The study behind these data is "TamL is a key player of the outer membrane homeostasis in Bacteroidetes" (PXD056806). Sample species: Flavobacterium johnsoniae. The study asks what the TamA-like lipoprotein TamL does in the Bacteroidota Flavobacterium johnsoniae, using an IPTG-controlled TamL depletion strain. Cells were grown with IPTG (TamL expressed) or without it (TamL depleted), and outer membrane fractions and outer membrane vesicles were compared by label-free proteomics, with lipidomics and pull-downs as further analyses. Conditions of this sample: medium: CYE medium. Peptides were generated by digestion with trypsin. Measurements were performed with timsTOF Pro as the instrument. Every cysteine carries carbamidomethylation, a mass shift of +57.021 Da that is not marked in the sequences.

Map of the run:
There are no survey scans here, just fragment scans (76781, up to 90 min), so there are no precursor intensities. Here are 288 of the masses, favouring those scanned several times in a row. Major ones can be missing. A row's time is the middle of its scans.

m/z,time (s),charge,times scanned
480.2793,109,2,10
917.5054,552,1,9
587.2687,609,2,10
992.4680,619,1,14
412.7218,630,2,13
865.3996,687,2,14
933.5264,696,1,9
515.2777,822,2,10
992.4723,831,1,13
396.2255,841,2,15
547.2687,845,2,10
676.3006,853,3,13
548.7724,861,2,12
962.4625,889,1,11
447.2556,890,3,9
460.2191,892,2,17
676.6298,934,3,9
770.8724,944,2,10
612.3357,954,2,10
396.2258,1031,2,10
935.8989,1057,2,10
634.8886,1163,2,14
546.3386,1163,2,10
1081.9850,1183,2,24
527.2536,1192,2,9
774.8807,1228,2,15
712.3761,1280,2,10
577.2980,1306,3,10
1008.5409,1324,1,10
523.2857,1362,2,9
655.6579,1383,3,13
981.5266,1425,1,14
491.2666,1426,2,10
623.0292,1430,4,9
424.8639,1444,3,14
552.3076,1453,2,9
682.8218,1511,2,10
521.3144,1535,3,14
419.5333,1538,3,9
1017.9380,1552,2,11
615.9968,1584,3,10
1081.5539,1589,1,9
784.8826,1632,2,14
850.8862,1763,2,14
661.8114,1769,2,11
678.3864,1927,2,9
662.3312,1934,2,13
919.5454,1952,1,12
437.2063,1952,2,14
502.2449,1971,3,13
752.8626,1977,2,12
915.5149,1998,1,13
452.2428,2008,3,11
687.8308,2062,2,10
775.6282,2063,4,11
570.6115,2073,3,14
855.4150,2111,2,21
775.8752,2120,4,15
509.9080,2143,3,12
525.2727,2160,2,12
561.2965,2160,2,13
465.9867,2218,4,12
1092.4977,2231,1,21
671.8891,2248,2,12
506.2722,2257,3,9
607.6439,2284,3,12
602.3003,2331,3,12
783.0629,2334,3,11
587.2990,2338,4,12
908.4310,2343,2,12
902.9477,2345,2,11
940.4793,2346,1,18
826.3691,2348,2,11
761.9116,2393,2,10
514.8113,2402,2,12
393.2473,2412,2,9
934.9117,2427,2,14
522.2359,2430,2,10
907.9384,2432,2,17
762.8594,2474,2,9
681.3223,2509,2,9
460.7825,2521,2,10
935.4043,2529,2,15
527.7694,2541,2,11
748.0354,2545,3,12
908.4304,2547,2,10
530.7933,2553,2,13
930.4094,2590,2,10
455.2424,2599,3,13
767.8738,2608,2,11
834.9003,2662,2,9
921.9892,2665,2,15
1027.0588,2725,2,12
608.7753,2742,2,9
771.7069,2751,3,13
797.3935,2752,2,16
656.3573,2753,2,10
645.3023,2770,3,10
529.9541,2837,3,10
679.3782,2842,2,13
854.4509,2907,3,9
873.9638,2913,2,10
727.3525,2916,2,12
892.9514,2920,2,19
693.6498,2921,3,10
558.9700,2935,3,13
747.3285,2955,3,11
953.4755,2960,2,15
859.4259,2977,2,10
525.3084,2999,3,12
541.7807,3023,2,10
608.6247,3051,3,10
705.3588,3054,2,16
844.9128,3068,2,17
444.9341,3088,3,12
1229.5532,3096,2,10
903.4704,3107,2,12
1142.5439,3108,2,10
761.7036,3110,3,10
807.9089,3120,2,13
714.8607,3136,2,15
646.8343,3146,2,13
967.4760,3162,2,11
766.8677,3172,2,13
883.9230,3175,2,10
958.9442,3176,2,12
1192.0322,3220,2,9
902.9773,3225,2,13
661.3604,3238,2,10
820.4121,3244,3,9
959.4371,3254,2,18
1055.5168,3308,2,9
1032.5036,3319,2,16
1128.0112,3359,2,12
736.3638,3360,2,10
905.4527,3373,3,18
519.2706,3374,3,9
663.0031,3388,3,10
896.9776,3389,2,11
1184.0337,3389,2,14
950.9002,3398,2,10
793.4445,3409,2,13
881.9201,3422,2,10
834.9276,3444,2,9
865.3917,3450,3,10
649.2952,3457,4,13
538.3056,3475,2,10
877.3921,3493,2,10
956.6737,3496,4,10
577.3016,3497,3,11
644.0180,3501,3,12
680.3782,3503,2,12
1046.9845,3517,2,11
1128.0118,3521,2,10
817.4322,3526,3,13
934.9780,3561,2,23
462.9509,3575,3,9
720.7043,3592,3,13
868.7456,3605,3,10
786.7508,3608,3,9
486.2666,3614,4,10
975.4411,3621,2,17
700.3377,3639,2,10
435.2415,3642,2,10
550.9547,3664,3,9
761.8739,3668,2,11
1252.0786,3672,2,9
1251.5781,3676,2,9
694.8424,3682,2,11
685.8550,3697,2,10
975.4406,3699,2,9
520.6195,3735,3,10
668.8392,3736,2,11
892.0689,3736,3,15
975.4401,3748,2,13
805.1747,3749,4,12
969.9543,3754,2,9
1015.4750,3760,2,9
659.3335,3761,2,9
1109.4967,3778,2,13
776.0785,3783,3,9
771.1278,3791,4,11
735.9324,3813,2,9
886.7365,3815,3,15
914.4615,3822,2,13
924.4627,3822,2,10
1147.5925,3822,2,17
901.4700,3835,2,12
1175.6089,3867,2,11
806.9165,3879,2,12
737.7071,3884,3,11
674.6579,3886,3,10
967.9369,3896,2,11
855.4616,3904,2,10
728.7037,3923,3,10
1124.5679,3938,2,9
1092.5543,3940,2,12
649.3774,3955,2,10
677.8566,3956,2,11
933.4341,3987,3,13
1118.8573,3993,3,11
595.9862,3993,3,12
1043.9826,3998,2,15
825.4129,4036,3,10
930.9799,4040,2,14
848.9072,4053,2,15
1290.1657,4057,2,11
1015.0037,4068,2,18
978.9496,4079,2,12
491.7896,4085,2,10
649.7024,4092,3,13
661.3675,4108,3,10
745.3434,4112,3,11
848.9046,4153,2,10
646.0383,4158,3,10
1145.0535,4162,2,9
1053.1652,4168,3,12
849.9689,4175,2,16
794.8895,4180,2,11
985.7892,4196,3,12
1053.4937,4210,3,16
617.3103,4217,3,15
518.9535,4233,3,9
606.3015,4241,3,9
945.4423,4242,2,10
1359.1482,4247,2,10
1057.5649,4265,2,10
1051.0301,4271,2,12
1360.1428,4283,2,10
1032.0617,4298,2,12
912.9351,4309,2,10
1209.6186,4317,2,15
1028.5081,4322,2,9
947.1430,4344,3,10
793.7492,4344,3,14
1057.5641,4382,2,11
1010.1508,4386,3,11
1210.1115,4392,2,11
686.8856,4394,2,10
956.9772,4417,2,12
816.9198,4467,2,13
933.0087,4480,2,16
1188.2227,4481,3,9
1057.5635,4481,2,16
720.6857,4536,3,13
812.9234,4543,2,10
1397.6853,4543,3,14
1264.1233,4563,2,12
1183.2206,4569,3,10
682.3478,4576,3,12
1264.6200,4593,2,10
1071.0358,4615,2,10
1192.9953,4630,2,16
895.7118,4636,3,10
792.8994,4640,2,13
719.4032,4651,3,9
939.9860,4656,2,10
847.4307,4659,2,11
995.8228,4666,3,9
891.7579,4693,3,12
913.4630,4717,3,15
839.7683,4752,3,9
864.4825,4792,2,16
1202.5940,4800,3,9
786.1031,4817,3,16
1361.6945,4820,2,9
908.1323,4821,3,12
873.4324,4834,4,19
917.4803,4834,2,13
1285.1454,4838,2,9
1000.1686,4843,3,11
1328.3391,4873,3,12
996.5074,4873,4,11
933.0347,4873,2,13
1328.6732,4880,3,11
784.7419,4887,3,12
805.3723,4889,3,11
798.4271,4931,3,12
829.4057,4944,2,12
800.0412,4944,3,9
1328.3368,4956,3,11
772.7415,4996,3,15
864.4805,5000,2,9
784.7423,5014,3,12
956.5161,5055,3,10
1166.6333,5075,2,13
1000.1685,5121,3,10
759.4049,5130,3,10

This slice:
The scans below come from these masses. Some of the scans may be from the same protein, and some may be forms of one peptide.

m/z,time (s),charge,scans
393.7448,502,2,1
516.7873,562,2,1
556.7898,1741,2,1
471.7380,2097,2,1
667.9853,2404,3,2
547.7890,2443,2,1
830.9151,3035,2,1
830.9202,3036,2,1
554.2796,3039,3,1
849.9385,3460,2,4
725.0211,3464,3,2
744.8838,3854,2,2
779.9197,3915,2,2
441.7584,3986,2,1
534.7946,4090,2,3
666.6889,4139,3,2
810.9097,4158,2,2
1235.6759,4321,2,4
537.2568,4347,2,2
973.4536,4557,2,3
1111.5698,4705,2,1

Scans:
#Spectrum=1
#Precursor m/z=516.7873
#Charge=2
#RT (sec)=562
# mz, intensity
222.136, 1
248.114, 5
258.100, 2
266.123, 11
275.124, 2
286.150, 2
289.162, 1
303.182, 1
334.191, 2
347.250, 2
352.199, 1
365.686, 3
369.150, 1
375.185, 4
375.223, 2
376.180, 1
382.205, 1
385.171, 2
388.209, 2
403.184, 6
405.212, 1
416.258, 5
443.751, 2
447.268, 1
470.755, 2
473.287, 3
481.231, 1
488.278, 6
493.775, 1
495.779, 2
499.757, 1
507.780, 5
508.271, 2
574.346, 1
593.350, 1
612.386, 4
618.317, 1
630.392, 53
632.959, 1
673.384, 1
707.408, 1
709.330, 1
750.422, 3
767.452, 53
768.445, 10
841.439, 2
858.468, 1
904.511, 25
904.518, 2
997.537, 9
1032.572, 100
What each peak is:
mz,ion
303.182,y2
416.258,y3
630.392,y5
767.452,y6
904.511,y7
488.278,y8^2
266.123,b3
403.184,b4
858.468,b8
286.150,y2-NH3
612.386,y5-H2O
750.422,y6-NH3
375.223,y6-H2O^2
443.751,y7-H2O^2
248.114,b3-H2O
385.171,b4-H2O
841.439,b8-NH3
507.780,prec-H2O^2
508.271,prec-NH3^2
1032.572,prec
275.124,HH internal
352.199,HIT internal
388.209,HHI internal
Leading candidate: GAHHITLQR
Posterior probability: 0.99
Close rivals: nothing close
Source protein: Pectin or pectate lyase-like protein Polysaccharide lyase family 1 (Fjoh_4098, A5FCG0)

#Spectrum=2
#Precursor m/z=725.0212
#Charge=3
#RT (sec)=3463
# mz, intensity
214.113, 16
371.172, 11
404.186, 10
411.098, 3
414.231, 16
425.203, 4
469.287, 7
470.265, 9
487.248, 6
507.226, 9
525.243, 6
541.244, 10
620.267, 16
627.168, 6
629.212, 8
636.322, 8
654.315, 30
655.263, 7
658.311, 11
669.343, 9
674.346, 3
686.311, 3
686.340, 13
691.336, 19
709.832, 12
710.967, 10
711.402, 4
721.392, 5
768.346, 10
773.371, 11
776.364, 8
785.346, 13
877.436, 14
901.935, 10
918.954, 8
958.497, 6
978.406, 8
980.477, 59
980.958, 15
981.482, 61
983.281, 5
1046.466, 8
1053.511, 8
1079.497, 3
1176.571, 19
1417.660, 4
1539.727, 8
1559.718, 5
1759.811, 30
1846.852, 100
What each peak is:
mz,ion
404.186,y3
541.244,y4
669.343,y5
1417.660,y11
773.371,y13^2
1759.811,y15
1846.852,y16
980.477,y17^2
414.231,b4
981.482,b10-NH3
507.226,PFFD internal
Leading candidate: NVLSDVGANQPFFDKHDNR
Posterior probability: 0.90
Close rivals: nothing close
Source protein: Pectin or pectate lyase-like protein Polysaccharide lyase family 1 (Fjoh_4098, A5FCG0)

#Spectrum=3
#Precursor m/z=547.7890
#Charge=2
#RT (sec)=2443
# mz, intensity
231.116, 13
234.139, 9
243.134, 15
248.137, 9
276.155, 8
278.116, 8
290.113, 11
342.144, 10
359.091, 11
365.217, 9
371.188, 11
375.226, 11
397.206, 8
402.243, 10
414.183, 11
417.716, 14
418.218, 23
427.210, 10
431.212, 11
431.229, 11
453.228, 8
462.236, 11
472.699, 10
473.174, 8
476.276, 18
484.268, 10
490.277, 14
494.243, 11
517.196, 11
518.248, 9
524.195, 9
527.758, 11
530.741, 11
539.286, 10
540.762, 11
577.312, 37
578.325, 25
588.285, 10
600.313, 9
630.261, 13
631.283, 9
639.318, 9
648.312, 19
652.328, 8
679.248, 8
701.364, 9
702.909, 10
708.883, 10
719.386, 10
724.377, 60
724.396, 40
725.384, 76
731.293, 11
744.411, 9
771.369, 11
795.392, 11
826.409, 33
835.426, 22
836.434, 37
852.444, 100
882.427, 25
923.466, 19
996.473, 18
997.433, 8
What each peak is:
mz,ion
276.155,y2
375.226,y3
476.276,y4
577.312,y5
724.396,y6
852.444,y7
243.134,b2
371.188,b3
835.426,y7-NH3
417.716,y7-H2O^2
418.218,y7-NH3^2
539.286,prec-NH3^2
431.212,TTVE internal
Leading candidate: EIQFTTVEK
Posterior probability: 0.99
Close rivals: nothing close
Source protein: Pectin or pectate lyase-like protein Polysaccharide lyase family 1 (Fjoh_4098, A5FCG0)

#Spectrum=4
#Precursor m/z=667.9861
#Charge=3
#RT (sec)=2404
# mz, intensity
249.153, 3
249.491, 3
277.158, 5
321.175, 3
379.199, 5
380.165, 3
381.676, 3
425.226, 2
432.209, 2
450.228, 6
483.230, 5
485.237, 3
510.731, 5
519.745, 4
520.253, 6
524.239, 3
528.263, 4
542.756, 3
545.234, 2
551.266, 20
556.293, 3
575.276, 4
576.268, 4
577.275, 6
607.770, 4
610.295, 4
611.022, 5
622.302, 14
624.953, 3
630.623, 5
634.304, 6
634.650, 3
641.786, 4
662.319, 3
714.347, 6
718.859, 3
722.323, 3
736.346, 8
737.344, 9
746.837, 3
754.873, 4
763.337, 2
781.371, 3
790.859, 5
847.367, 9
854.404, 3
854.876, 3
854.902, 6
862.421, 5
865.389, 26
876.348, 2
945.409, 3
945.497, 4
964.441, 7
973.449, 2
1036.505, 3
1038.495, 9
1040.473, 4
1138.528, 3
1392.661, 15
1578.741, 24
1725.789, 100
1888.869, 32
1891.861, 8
What each peak is:
mz,ion
321.175,y3
450.228,y4
551.266,y5
622.302,y6
736.346,y7
865.389,y8
964.441,y9
575.276,y11^2
1392.661,y13
1578.741,y15
1725.789,y16
1888.869,y17
277.158,b2
610.295,b5
1038.495,b9
519.745,b9^2
432.209,y4-H2O
847.367,y8-H2O
854.404,y16-H2O^2
854.876,y16-NH3^2
662.319,prec-NH3^3
854.902,y16-H2O^2 13C
Leading candidate: LYFGEDKNAVENATESSK
Posterior probability: 0.50
Close rivals: IYFGEDKNAVENATESSK (prob. 0.50)
Leucine and isoleucine cannot be told apart here.
Source protein: Pectin or pectate lyase-like protein Polysaccharide lyase family 1 (Fjoh_4098, A5FCG0)

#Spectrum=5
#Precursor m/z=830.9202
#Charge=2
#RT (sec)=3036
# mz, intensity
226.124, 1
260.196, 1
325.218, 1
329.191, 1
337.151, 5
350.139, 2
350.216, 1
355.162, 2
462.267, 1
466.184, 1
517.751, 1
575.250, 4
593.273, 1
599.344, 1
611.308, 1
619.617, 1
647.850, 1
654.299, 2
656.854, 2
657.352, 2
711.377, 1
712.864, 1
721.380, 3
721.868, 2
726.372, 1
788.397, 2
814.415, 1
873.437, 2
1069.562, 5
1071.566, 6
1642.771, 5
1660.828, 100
What each peak is:
mz,ion
260.196,y2
873.437,y7
1069.562,y9
350.139,b3
788.397,b7
647.850,y11-NH3^2
575.250,b5-NH3
517.751,b9-H2O^2
1660.828,prec
Leading candidate: GYENKPVYTFSDLK
Posterior probability: 0.90
Close rivals: nothing close
Source protein: Pectin or pectate lyase-like protein Polysaccharide lyase family 1 (Fjoh_4098, A5FCG0)

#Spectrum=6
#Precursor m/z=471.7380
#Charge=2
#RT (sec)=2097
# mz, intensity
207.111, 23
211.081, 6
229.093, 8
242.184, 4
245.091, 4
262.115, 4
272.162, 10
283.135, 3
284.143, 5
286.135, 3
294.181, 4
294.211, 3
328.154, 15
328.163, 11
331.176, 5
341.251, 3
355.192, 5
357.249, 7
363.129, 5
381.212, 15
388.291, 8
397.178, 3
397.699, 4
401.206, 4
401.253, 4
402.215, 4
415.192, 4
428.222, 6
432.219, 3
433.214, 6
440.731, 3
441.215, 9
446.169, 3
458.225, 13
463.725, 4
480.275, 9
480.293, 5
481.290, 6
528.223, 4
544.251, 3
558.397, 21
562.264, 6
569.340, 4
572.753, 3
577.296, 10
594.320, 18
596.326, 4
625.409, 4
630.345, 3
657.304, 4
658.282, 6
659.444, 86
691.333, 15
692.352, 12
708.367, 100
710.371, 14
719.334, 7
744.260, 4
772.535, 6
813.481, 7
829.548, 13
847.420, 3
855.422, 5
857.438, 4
What each peak is:
mz,ion
294.181,y2
381.212,y3
480.275,y4
594.320,y5
708.367,y6
855.422,y7
428.222,y7^2
562.264,b5
577.296,y5-NH3
691.333,y6-NH3
446.169,b4-NH3
544.251,b5-H2O
207.111,a2
328.163,NNV internal
415.192,NNVS internal
Leading candidate: SFNNVSFK
Posterior probability: 0.99
Close rivals: nothing close
Source protein: Pectin or pectate lyase-like protein Polysaccharide lyase family 1 (Fjoh_4098, A5FCG0)

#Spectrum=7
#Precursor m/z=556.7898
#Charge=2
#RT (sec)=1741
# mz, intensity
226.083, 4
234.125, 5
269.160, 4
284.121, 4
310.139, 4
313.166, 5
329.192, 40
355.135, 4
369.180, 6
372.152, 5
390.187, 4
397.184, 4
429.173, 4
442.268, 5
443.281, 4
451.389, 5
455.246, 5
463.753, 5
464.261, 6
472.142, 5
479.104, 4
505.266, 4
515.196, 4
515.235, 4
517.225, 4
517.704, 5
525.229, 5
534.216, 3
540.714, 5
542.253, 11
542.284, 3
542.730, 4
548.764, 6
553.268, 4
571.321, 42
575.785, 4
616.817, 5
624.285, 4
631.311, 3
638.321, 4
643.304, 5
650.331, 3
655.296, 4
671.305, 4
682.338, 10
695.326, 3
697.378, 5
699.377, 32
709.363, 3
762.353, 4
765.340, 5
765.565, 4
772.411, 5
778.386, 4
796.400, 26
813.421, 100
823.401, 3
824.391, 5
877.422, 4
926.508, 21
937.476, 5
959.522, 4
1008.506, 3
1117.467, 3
What each peak is:
mz,ion
329.192,y3
571.321,y5
699.377,y6
813.421,y7
926.508,y8
463.753,y8^2
542.253,b5
671.305,b6
796.400,y7-NH3
455.246,y8-NH3^2
525.229,b5-NH3
823.401,b8-H2O
824.391,b8-NH3
643.304,a6
372.152,NQE internal
Leading candidate: DAINQEIGPR
Posterior probability: 0.99
Close rivals: nothing close
Source protein: Pectin or pectate lyase-like protein Polysaccharide lyase family 1 (Fjoh_4098, A5FCG0)

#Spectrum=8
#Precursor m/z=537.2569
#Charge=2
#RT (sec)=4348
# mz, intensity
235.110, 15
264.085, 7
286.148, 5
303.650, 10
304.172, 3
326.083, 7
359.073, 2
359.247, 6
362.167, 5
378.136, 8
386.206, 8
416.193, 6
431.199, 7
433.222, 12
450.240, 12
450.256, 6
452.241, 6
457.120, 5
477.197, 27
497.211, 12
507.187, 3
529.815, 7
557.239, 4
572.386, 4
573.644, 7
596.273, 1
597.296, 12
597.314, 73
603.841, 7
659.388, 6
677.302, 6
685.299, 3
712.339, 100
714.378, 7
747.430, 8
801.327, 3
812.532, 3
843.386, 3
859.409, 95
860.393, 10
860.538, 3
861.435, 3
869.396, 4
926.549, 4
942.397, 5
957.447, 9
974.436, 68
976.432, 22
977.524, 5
What each peak is:
mz,ion
597.314,y4
712.339,y5
859.409,y6
974.436,y7
362.167,b3
477.197,b4
286.148,y2-NH3
433.222,y3-NH3
557.239,FDFF internal
Leading candidate: VDFDFFQR
Posterior probability: 0.99
Close rivals: nothing close
Source protein: Pectin or pectate lyase-like protein Polysaccharide lyase family 1 (Fjoh_4098, A5FCG0)

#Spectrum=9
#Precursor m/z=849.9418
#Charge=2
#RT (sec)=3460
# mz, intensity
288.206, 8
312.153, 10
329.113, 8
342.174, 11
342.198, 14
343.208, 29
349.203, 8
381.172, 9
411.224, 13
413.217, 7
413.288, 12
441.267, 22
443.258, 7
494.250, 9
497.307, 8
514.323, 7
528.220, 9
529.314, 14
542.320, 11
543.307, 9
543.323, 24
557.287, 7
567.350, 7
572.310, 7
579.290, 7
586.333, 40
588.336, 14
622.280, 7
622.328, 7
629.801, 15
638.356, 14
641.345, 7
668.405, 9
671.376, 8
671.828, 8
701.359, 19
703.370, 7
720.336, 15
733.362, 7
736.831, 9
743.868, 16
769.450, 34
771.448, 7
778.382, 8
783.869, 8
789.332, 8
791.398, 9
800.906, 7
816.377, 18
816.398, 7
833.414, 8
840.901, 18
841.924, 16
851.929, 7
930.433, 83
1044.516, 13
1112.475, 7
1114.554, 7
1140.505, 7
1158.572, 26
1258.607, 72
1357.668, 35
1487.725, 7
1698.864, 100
What each peak is:
mz,ion
288.206,y2
529.314,y5
586.333,y6
701.359,y7
816.377,y8
930.433,y9
579.290,y11^2
1258.607,y12
629.801,y12^2
1357.668,y13
743.868,y14^2
342.198,b3
441.267,b4
542.320,b5
769.450,b7
791.398,y15-H2O^2
638.356,b6-H2O
514.323,a5
1698.864,prec
Leading candidate: VIEVTNLNDDGPGSLR
Posterior probability: 0.99
Close rivals: nothing close
Source protein: Pectin or pectate lyase-like protein Polysaccharide lyase family 1 (Fjoh_4098, A5FCG0)

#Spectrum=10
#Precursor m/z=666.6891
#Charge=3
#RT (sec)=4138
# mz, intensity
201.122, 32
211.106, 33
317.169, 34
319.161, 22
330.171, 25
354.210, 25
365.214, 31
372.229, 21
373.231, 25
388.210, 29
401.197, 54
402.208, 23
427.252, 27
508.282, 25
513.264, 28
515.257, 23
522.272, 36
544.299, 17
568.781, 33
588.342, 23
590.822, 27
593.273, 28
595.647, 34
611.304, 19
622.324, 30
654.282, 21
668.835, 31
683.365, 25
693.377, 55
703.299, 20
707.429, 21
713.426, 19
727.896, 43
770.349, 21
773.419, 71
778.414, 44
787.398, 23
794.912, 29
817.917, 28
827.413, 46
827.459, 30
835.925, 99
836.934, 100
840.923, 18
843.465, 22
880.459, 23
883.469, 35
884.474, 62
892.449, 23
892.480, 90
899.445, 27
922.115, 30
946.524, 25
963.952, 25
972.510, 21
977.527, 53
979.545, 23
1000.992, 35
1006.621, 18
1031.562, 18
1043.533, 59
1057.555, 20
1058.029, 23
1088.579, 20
What each peak is:
mz,ion
372.229,y4
778.414,y7
972.510,y9
1043.533,y10
522.272,y10^2
727.896,y14^2
835.925,y16^2
892.480,y17^2
544.299,b5
513.264,y10-H2O^2
683.365,y13-H2O^2
827.413,y16-NH3^2
883.469,y17-H2O^2
330.171,ISE internal
Leading candidate: TLISEALNIAGHDKYPAGK
Posterior probability: 0.90
Close rivals: nothing close
Source protein: Pectin or pectate lyase-like protein Polysaccharide lyase family 1 (Fjoh_4098, A5FCG0)

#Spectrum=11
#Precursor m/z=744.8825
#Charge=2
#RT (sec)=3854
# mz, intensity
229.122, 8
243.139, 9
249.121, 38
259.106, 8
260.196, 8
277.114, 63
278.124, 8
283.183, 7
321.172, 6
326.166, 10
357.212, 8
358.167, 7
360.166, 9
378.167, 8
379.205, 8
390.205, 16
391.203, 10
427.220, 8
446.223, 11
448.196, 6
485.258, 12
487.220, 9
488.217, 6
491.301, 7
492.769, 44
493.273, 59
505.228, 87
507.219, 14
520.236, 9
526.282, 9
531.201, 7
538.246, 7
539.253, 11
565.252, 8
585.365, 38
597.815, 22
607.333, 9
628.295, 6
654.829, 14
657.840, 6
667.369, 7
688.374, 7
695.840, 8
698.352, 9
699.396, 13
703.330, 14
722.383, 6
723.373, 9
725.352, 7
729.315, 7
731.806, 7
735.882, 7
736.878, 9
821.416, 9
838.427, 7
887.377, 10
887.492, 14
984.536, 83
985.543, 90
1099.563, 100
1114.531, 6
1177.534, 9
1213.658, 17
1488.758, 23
What each peak is:
mz,ion
260.196,y2
585.365,y5
699.396,y6
887.492,y8
984.536,y9
492.769,y9^2
1099.563,y10
277.114,b2
390.205,b3
505.228,b4
703.330,b6
597.815,y11-H2O^2
259.106,b2-H2O
487.220,b4-H2O
887.377,b8-NH3
249.121,a2
735.882,prec-H2O^2
1488.758,prec
427.220,IDPT internal
985.543,y9 13C
Leading candidate: FEIDPTSNPDIIK
Posterior probability: 0.99
Close rivals: nothing close
Source protein: Pectin or pectate lyase-like protein Polysaccharide lyase family 1 (Fjoh_4098, A5FCG0)

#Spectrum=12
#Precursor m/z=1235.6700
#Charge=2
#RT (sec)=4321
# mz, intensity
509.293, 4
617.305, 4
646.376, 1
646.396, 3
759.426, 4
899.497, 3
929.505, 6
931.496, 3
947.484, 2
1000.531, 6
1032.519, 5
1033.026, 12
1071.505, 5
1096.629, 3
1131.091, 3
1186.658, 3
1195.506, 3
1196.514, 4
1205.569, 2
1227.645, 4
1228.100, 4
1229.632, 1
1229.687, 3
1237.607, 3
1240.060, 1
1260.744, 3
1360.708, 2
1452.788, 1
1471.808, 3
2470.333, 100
What each peak is:
mz,ion
646.396,y6
929.505,y9
1229.632,y12
899.497,b8
1000.531,b9
1452.788,b14-H2O
2470.333,prec
Leading candidate: LVANQPYITIAGQTAPGEGITISR
Posterior probability: 0.60
Close rivals: none of these (prob. 0.40)
Source protein: Pectin or pectate lyase-like protein Polysaccharide lyase family 1 (Fjoh_4098, A5FCG0), if the peptide is right

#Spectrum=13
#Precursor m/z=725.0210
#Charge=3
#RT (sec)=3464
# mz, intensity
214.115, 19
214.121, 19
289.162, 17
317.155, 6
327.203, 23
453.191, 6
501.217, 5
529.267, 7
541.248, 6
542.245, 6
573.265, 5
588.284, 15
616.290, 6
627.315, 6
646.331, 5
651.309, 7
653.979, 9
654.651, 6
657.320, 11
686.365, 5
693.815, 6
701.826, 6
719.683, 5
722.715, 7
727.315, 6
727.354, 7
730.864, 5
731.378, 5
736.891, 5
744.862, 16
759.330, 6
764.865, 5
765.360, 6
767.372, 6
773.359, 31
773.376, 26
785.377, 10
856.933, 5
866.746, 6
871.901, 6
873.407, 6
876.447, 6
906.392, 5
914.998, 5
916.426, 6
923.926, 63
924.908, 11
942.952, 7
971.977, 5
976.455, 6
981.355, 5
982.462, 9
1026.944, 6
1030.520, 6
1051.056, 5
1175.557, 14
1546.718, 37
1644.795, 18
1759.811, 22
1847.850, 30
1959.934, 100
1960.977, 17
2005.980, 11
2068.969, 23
The same precursor as scan 2 and at about the same time. Shared peaks include that scan's y4, y13^2 and y15.
What each peak is:
mz,ion
289.162,y2
541.248,y4
1175.557,y9
588.284,y9^2
744.862,y12^2
773.359,y13^2
1644.795,y14
1759.811,y15
923.926,y16^2
616.290,y16^3
1959.934,y17
653.979,y17^3
214.121,b2
327.203,b3
529.267,b5
942.952,b17^2
764.865,y13-NH3^2
871.901,y15-NH3^2
765.360,y13-NH3^2 13C
Leading candidate: NVLSDVGANQPFFDKHDNR
Posterior probability: 0.99
Close rivals: nothing close
Source protein: Pectin or pectate lyase-like protein Polysaccharide lyase family 1 (Fjoh_4098, A5FCG0)

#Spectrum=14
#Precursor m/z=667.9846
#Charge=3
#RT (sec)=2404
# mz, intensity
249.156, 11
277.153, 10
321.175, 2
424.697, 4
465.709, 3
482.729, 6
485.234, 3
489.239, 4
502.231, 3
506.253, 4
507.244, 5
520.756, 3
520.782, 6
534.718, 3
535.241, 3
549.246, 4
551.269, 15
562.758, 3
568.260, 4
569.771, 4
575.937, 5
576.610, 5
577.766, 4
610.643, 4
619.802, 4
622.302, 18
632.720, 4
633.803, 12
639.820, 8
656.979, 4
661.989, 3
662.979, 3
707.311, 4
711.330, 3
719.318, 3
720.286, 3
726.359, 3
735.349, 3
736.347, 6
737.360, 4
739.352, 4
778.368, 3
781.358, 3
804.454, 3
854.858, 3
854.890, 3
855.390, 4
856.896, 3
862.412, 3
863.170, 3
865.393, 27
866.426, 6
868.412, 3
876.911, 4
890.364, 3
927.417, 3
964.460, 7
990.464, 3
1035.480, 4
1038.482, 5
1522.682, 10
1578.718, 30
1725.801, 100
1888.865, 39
What each peak is:
mz,ion
321.175,y3
551.269,y5
622.302,y6
736.347,y7
865.393,y8
964.460,y9
482.729,y9^2
1035.480,y10
1578.718,y15
1725.801,y16
575.937,y16^3
1888.865,y17
277.153,b2
1038.482,b9
633.803,b11^2
719.318,y7-NH3
781.358,y15-NH3^2
854.890,y16-NH3^2
707.311,b6-H2O
249.156,a2
661.989,prec-H2O^3
855.390,y16-NH3^2 13C
Leading candidate: LYFGEDKNAVENATESSK
Posterior probability: 0.50
Close rivals: IYFGEDKNAVENATESSK (prob. 0.50)
Leucine and isoleucine cannot be told apart here.
Source protein: Pectin or pectate lyase-like protein Polysaccharide lyase family 1 (Fjoh_4098, A5FCG0)

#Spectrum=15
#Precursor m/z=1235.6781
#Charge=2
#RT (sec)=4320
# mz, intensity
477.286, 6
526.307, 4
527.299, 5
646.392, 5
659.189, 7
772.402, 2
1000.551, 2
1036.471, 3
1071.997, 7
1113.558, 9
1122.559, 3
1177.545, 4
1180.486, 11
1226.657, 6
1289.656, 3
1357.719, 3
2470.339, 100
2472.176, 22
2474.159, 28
What each peak is:
mz,ion
646.392,y6
1357.719,y14
526.307,b5
1000.551,b9
1226.657,prec-H2O^2
2470.339,prec
Leading candidate: LVANQPYITIAGQTAPGEGITISR
Posterior probability: 0.60
Close rivals: none of these (prob. 0.40)
Source protein: Pectin or pectate lyase-like protein Polysaccharide lyase family 1 (Fjoh_4098, A5FCG0), if the peptide is right

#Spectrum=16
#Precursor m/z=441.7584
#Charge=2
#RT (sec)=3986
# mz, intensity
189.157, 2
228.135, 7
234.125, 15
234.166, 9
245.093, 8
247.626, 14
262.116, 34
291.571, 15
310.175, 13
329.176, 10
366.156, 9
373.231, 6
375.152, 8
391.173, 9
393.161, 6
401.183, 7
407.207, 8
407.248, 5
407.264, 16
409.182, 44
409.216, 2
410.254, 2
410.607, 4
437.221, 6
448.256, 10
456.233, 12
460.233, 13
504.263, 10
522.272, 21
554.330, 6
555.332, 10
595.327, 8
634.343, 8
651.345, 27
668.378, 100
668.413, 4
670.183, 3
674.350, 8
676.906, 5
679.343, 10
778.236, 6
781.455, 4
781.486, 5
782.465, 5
What each peak is:
mz,ion
407.264,y3
554.330,y4
668.378,y5
781.455,y6
329.176,b3
651.345,y5-NH3
409.182,NFF internal
Leading candidate: TINFFIK
Posterior probability: 0.99
Close rivals: nothing close
Source protein: Pectin or pectate lyase-like protein Polysaccharide lyase family 1 (Fjoh_4098, A5FCG0)

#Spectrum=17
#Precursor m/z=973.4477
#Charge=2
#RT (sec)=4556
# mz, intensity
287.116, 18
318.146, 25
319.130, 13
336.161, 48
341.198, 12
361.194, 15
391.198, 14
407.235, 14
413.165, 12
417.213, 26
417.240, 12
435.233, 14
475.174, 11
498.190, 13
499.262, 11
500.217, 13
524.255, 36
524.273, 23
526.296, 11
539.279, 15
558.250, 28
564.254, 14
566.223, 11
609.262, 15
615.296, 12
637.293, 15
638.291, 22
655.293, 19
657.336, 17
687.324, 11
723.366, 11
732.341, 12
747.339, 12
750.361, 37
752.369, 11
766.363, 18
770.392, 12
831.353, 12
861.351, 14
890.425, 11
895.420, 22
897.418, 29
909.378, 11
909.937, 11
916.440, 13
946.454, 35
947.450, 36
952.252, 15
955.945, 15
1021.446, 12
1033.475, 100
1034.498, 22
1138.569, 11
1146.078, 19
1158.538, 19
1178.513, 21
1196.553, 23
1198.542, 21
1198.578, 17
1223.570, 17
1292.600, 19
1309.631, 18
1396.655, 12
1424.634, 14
What each peak is:
mz,ion
361.194,y2
524.255,y3
687.324,y4
946.454,y7
1033.475,y8
1196.553,y9
1309.631,y10
1424.634,y11
336.161,b3
637.293,b6
750.361,b7
1158.538,b11
1178.513,y9-H2O
1292.600,y10-NH3
747.339,y12-H2O^2
318.146,b3-H2O
417.213,b4-H2O
895.420,b8-H2O
947.450,y7 13C
Leading candidate: SFTVSDLYSGTTYYWR
Posterior probability: 0.99
Close rivals: nothing close
Source protein: Pectin or pectate lyase-like protein Polysaccharide lyase family 1 (Fjoh_4098, A5FCG0)

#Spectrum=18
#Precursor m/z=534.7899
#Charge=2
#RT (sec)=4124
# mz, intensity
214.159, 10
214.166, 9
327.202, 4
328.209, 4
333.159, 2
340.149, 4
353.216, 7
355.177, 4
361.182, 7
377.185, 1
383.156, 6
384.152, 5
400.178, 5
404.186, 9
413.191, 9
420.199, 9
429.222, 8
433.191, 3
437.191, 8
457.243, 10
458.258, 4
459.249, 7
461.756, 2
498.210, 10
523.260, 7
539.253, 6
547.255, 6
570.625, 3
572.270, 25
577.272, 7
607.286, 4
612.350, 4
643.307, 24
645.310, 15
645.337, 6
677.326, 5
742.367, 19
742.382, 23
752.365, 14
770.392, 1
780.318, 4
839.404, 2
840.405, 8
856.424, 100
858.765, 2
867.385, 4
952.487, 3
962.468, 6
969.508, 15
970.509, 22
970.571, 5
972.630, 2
What each peak is:
mz,ion
457.243,y3
572.270,y4
643.307,y5
742.382,y6
856.424,y7
969.508,y8
327.202,b3
839.404,y7-NH3
420.199,y7-NH3^2
952.487,y8-NH3
Leading candidate: VLNVADYFK
Posterior probability: 0.99
Close rivals: nothing close
Source protein: Pectin or pectate lyase-like protein Polysaccharide lyase family 1 (Fjoh_4098, A5FCG0)

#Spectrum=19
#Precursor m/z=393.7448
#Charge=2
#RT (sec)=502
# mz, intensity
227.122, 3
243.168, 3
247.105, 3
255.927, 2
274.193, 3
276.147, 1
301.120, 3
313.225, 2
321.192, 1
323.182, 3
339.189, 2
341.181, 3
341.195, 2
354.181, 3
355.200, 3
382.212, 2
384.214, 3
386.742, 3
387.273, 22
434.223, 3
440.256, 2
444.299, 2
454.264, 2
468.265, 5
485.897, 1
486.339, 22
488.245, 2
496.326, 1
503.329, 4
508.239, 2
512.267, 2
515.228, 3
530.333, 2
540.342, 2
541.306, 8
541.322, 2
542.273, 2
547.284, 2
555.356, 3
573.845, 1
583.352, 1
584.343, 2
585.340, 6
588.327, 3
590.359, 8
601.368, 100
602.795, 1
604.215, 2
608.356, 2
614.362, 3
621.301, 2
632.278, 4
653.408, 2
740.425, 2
What each peak is:
mz,ion
274.193,y2
387.273,y3
486.339,y4
601.368,y5
583.352,y5-H2O
584.343,y5-NH3
382.212,b4-H2O
Leading candidate: GKDVIVR
Posterior probability: 0.95
Close rivals: nothing close
Source protein: Pectin or pectate lyase-like protein Polysaccharide lyase family 1 (Fjoh_4098, A5FCG0)

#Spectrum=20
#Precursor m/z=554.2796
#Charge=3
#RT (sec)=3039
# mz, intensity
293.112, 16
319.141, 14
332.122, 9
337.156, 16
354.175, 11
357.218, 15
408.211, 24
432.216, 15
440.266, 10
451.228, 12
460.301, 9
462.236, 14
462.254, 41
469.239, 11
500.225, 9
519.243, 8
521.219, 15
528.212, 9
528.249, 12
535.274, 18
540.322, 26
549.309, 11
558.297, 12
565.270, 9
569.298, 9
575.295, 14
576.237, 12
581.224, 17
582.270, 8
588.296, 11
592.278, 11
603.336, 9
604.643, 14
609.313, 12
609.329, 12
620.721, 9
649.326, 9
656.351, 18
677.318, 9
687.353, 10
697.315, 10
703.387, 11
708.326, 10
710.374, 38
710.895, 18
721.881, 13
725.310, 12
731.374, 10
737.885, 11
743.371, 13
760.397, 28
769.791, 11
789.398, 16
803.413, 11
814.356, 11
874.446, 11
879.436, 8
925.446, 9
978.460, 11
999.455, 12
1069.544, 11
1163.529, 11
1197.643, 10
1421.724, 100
What each peak is:
mz,ion
462.254,y4
609.329,y5
710.374,y6
1069.544,y9
535.274,y9^2
1197.643,y10
656.351,y11^2
592.278,b5
357.218,y3-H2O
332.122,b3-H2O
Leading candidate: GYENKPVYTFSDLK
Posterior probability: 0.90
Close rivals: nothing close
Source protein: Pectin or pectate lyase-like protein Polysaccharide lyase family 1 (Fjoh_4098, A5FCG0)

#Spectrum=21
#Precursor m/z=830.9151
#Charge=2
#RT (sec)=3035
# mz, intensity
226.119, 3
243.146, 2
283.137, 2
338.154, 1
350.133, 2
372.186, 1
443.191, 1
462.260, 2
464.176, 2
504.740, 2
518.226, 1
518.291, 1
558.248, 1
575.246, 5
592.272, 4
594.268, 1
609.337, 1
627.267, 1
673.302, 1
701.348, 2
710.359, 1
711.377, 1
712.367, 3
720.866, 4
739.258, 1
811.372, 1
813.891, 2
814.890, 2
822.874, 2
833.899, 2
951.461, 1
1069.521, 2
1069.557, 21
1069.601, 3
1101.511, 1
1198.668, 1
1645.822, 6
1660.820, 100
The same neutral mass as scan 20, at another charge and at about the same time. The peaks in common include that scan's b5, y4, y6 and y9.
What each peak is:
mz,ion
462.260,y4
710.359,y6
1069.557,y9
720.866,y12^2
350.133,b3
464.176,b4
592.272,b5
951.461,b8
712.367,y12-NH3^2
575.246,b5-NH3
1660.820,prec
372.186,ENK internal
Leading candidate: GYENKPVYTFSDLK
Posterior probability: 0.90
Close rivals: nothing close
Source protein: Pectin or pectate lyase-like protein Polysaccharide lyase family 1 (Fjoh_4098, A5FCG0)

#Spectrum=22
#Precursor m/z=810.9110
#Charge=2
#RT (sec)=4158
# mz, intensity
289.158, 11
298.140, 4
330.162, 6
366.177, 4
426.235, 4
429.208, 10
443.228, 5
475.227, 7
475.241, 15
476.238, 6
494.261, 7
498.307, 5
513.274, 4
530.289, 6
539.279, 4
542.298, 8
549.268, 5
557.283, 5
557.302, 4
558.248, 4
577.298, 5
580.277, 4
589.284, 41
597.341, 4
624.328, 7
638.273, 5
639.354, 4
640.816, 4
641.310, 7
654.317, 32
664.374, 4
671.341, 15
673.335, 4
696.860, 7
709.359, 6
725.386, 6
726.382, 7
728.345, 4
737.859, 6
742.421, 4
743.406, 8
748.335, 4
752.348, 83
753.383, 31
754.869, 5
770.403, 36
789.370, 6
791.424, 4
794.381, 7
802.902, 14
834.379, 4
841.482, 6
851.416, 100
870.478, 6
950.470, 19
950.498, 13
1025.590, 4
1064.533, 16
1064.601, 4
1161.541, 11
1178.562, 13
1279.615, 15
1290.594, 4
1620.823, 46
What each peak is:
mz,ion
289.158,y3
475.241,y4
589.284,y5
752.348,y6
851.416,y7
950.498,y8
1064.533,y9
1178.562,y10
1279.615,y11
696.860,y12^2
557.302,b5
671.341,b6
770.403,b7
834.379,y7-NH3
1161.541,y10-NH3
539.279,b5-H2O
654.317,b6-NH3
753.383,b7-NH3
1620.823,prec
429.208,TNNV internal
443.228,ITNN internal
Leading candidate: LDITNNVVYNWGGR
Posterior probability: 0.99
Close rivals: nothing close
Source protein: Pectin or pectate lyase-like protein Polysaccharide lyase family 1 (Fjoh_4098, A5FCG0)

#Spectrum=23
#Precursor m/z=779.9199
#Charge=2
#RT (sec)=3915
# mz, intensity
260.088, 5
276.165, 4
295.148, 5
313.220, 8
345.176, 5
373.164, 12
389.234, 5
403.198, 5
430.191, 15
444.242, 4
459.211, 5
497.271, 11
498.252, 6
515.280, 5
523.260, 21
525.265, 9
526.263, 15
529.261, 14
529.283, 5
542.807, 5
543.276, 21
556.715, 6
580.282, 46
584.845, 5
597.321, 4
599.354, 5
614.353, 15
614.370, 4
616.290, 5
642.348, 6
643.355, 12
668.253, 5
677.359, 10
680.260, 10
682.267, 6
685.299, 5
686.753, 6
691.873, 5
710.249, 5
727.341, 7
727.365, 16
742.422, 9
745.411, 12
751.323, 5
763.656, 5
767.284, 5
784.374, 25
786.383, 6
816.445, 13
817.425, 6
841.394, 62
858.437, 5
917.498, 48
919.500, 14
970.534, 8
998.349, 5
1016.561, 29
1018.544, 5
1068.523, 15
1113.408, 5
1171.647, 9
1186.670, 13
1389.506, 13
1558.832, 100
What each peak is:
mz,ion
389.234,y3
745.411,y6
816.445,y7
917.498,y8
1016.561,y9
1186.670,y11
430.191,b5
543.276,b6
642.348,b7
525.265,b6-H2O
515.280,a6
614.353,a7
1558.832,prec
260.088,GSD internal
Leading candidate: LGSDGLVTAENLELK
Posterior probability: 0.99
Close rivals: nothing close
Source protein: Pectin or pectate lyase-like protein Polysaccharide lyase family 1 (Fjoh_4098, A5FCG0)

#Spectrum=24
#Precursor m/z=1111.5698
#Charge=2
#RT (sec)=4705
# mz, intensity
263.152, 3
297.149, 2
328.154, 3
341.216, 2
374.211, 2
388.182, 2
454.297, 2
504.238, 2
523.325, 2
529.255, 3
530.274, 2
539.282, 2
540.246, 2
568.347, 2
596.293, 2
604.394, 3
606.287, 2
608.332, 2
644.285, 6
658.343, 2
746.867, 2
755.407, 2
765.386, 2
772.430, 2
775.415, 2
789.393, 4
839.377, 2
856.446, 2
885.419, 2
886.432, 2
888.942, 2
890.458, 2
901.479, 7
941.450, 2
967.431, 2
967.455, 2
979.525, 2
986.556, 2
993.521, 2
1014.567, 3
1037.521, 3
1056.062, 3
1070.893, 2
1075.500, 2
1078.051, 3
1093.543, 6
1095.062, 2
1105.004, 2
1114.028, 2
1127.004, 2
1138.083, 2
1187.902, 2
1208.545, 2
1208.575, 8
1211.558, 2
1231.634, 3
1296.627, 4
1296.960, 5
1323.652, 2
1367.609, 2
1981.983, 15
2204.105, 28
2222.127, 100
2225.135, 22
What each peak is:
mz,ion
374.211,y3
1093.543,y9
1208.575,y10
941.450,y16^2
341.216,b3
454.297,b4
568.347,b5
772.430,b7
901.479,b8
1014.567,b9
608.332,b6-NH3
755.407,b7-NH3
2222.127,prec
Leading candidate: QIVINGFEIDTPNLMYQAR
Posterior probability: 0.90
Close rivals: nothing close
Source protein: Pectin or pectate lyase-like protein Polysaccharide lyase family 1 (Fjoh_4098, A5FCG0)

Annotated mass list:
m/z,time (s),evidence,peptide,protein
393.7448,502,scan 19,GKDVIVR,Pectin or pectate lyase-like protein Polysaccharide lyase family 1 (A5FCG0)
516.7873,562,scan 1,GAHHITLQR,Pectin or pectate lyase-like protein Polysaccharide lyase family 1 (A5FCG0)
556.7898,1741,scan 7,DAINQEIGPR,Pectin or pectate lyase-like protein Polysaccharide lyase family 1 (A5FCG0)
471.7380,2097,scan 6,SFNNVSFK,Pectin or pectate lyase-like protein Polysaccharide lyase family 1 (A5FCG0)
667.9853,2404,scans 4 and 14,LYFGEDKNAVENATESSK (I or L uncertain),Pectin or pectate lyase-like protein Polysaccharide lyase family 1 (A5FCG0)
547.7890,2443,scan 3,EIQFTTVEK,Pectin or pectate lyase-like protein Polysaccharide lyase family 1 (A5FCG0)
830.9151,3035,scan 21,GYENKPVYTFSDLK,Pectin or pectate lyase-like protein Polysaccharide lyase family 1 (A5FCG0)
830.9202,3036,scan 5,GYENKPVYTFSDLK,Pectin or pectate lyase-like protein Polysaccharide lyase family 1 (A5FCG0)
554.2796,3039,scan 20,GYENKPVYTFSDLK,Pectin or pectate lyase-like protein Polysaccharide lyase family 1 (A5FCG0)
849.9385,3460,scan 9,VIEVTNLNDDGPGSLR,Pectin or pectate lyase-like protein Polysaccharide lyase family 1 (A5FCG0)
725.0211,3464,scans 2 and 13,NVLSDVGANQPFFDKHDNR,Pectin or pectate lyase-like protein Polysaccharide lyase family 1 (A5FCG0)
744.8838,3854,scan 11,FEIDPTSNPDIIK,Pectin or pectate lyase-like protein Polysaccharide lyase family 1 (A5FCG0)
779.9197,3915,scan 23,LGSDGLVTAENLELK,Pectin or pectate lyase-like protein Polysaccharide lyase family 1 (A5FCG0)
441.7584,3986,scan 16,TINFFIK,Pectin or pectate lyase-like protein Polysaccharide lyase family 1 (A5FCG0)
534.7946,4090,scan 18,VLNVADYFK,Pectin or pectate lyase-like protein Polysaccharide lyase family 1 (A5FCG0)
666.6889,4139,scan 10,TLISEALNIAGHDKYPAGK,Pectin or pectate lyase-like protein Polysaccharide lyase family 1 (A5FCG0)
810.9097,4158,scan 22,LDITNNVVYNWGGR,Pectin or pectate lyase-like protein Polysaccharide lyase family 1 (A5FCG0)
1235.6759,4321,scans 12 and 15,LVANQPYITIAGQTAPGEGITISR (uncertain),"Pectin or pectate lyase-like protein Polysaccharide lyase family 1 (A5FCG0), if the peptide is right"
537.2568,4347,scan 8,VDFDFFQR,Pectin or pectate lyase-like protein Polysaccharide lyase family 1 (A5FCG0)
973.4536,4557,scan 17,SFTVSDLYSGTTYYWR,Pectin or pectate lyase-like protein Polysaccharide lyase family 1 (A5FCG0)
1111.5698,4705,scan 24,QIVINGFEIDTPNLMYQAR,Pectin or pectate lyase-like protein Polysaccharide lyase family 1 (A5FCG0)

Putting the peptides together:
- Scans 1, 2, 3, 4, 5, 6, 7, 8, 9, 10, 11, 13, 14, 16, 17, 18, 19, 20, 21, 22, 23 and 24: 18 peptides of Pectin or pectate lyase-like protein Polysaccharide lyase family 1 (Fjoh_4098, A5FCG0). These scans cover residues 34-41, 65-72, 94-108, 173-211, 243-260, 270-285, 328-353, 447-474, 518-531, 629-647, 753-775, 785-793 and 813-819 of its 819 residues. Scans 12 and 15 may belong here too.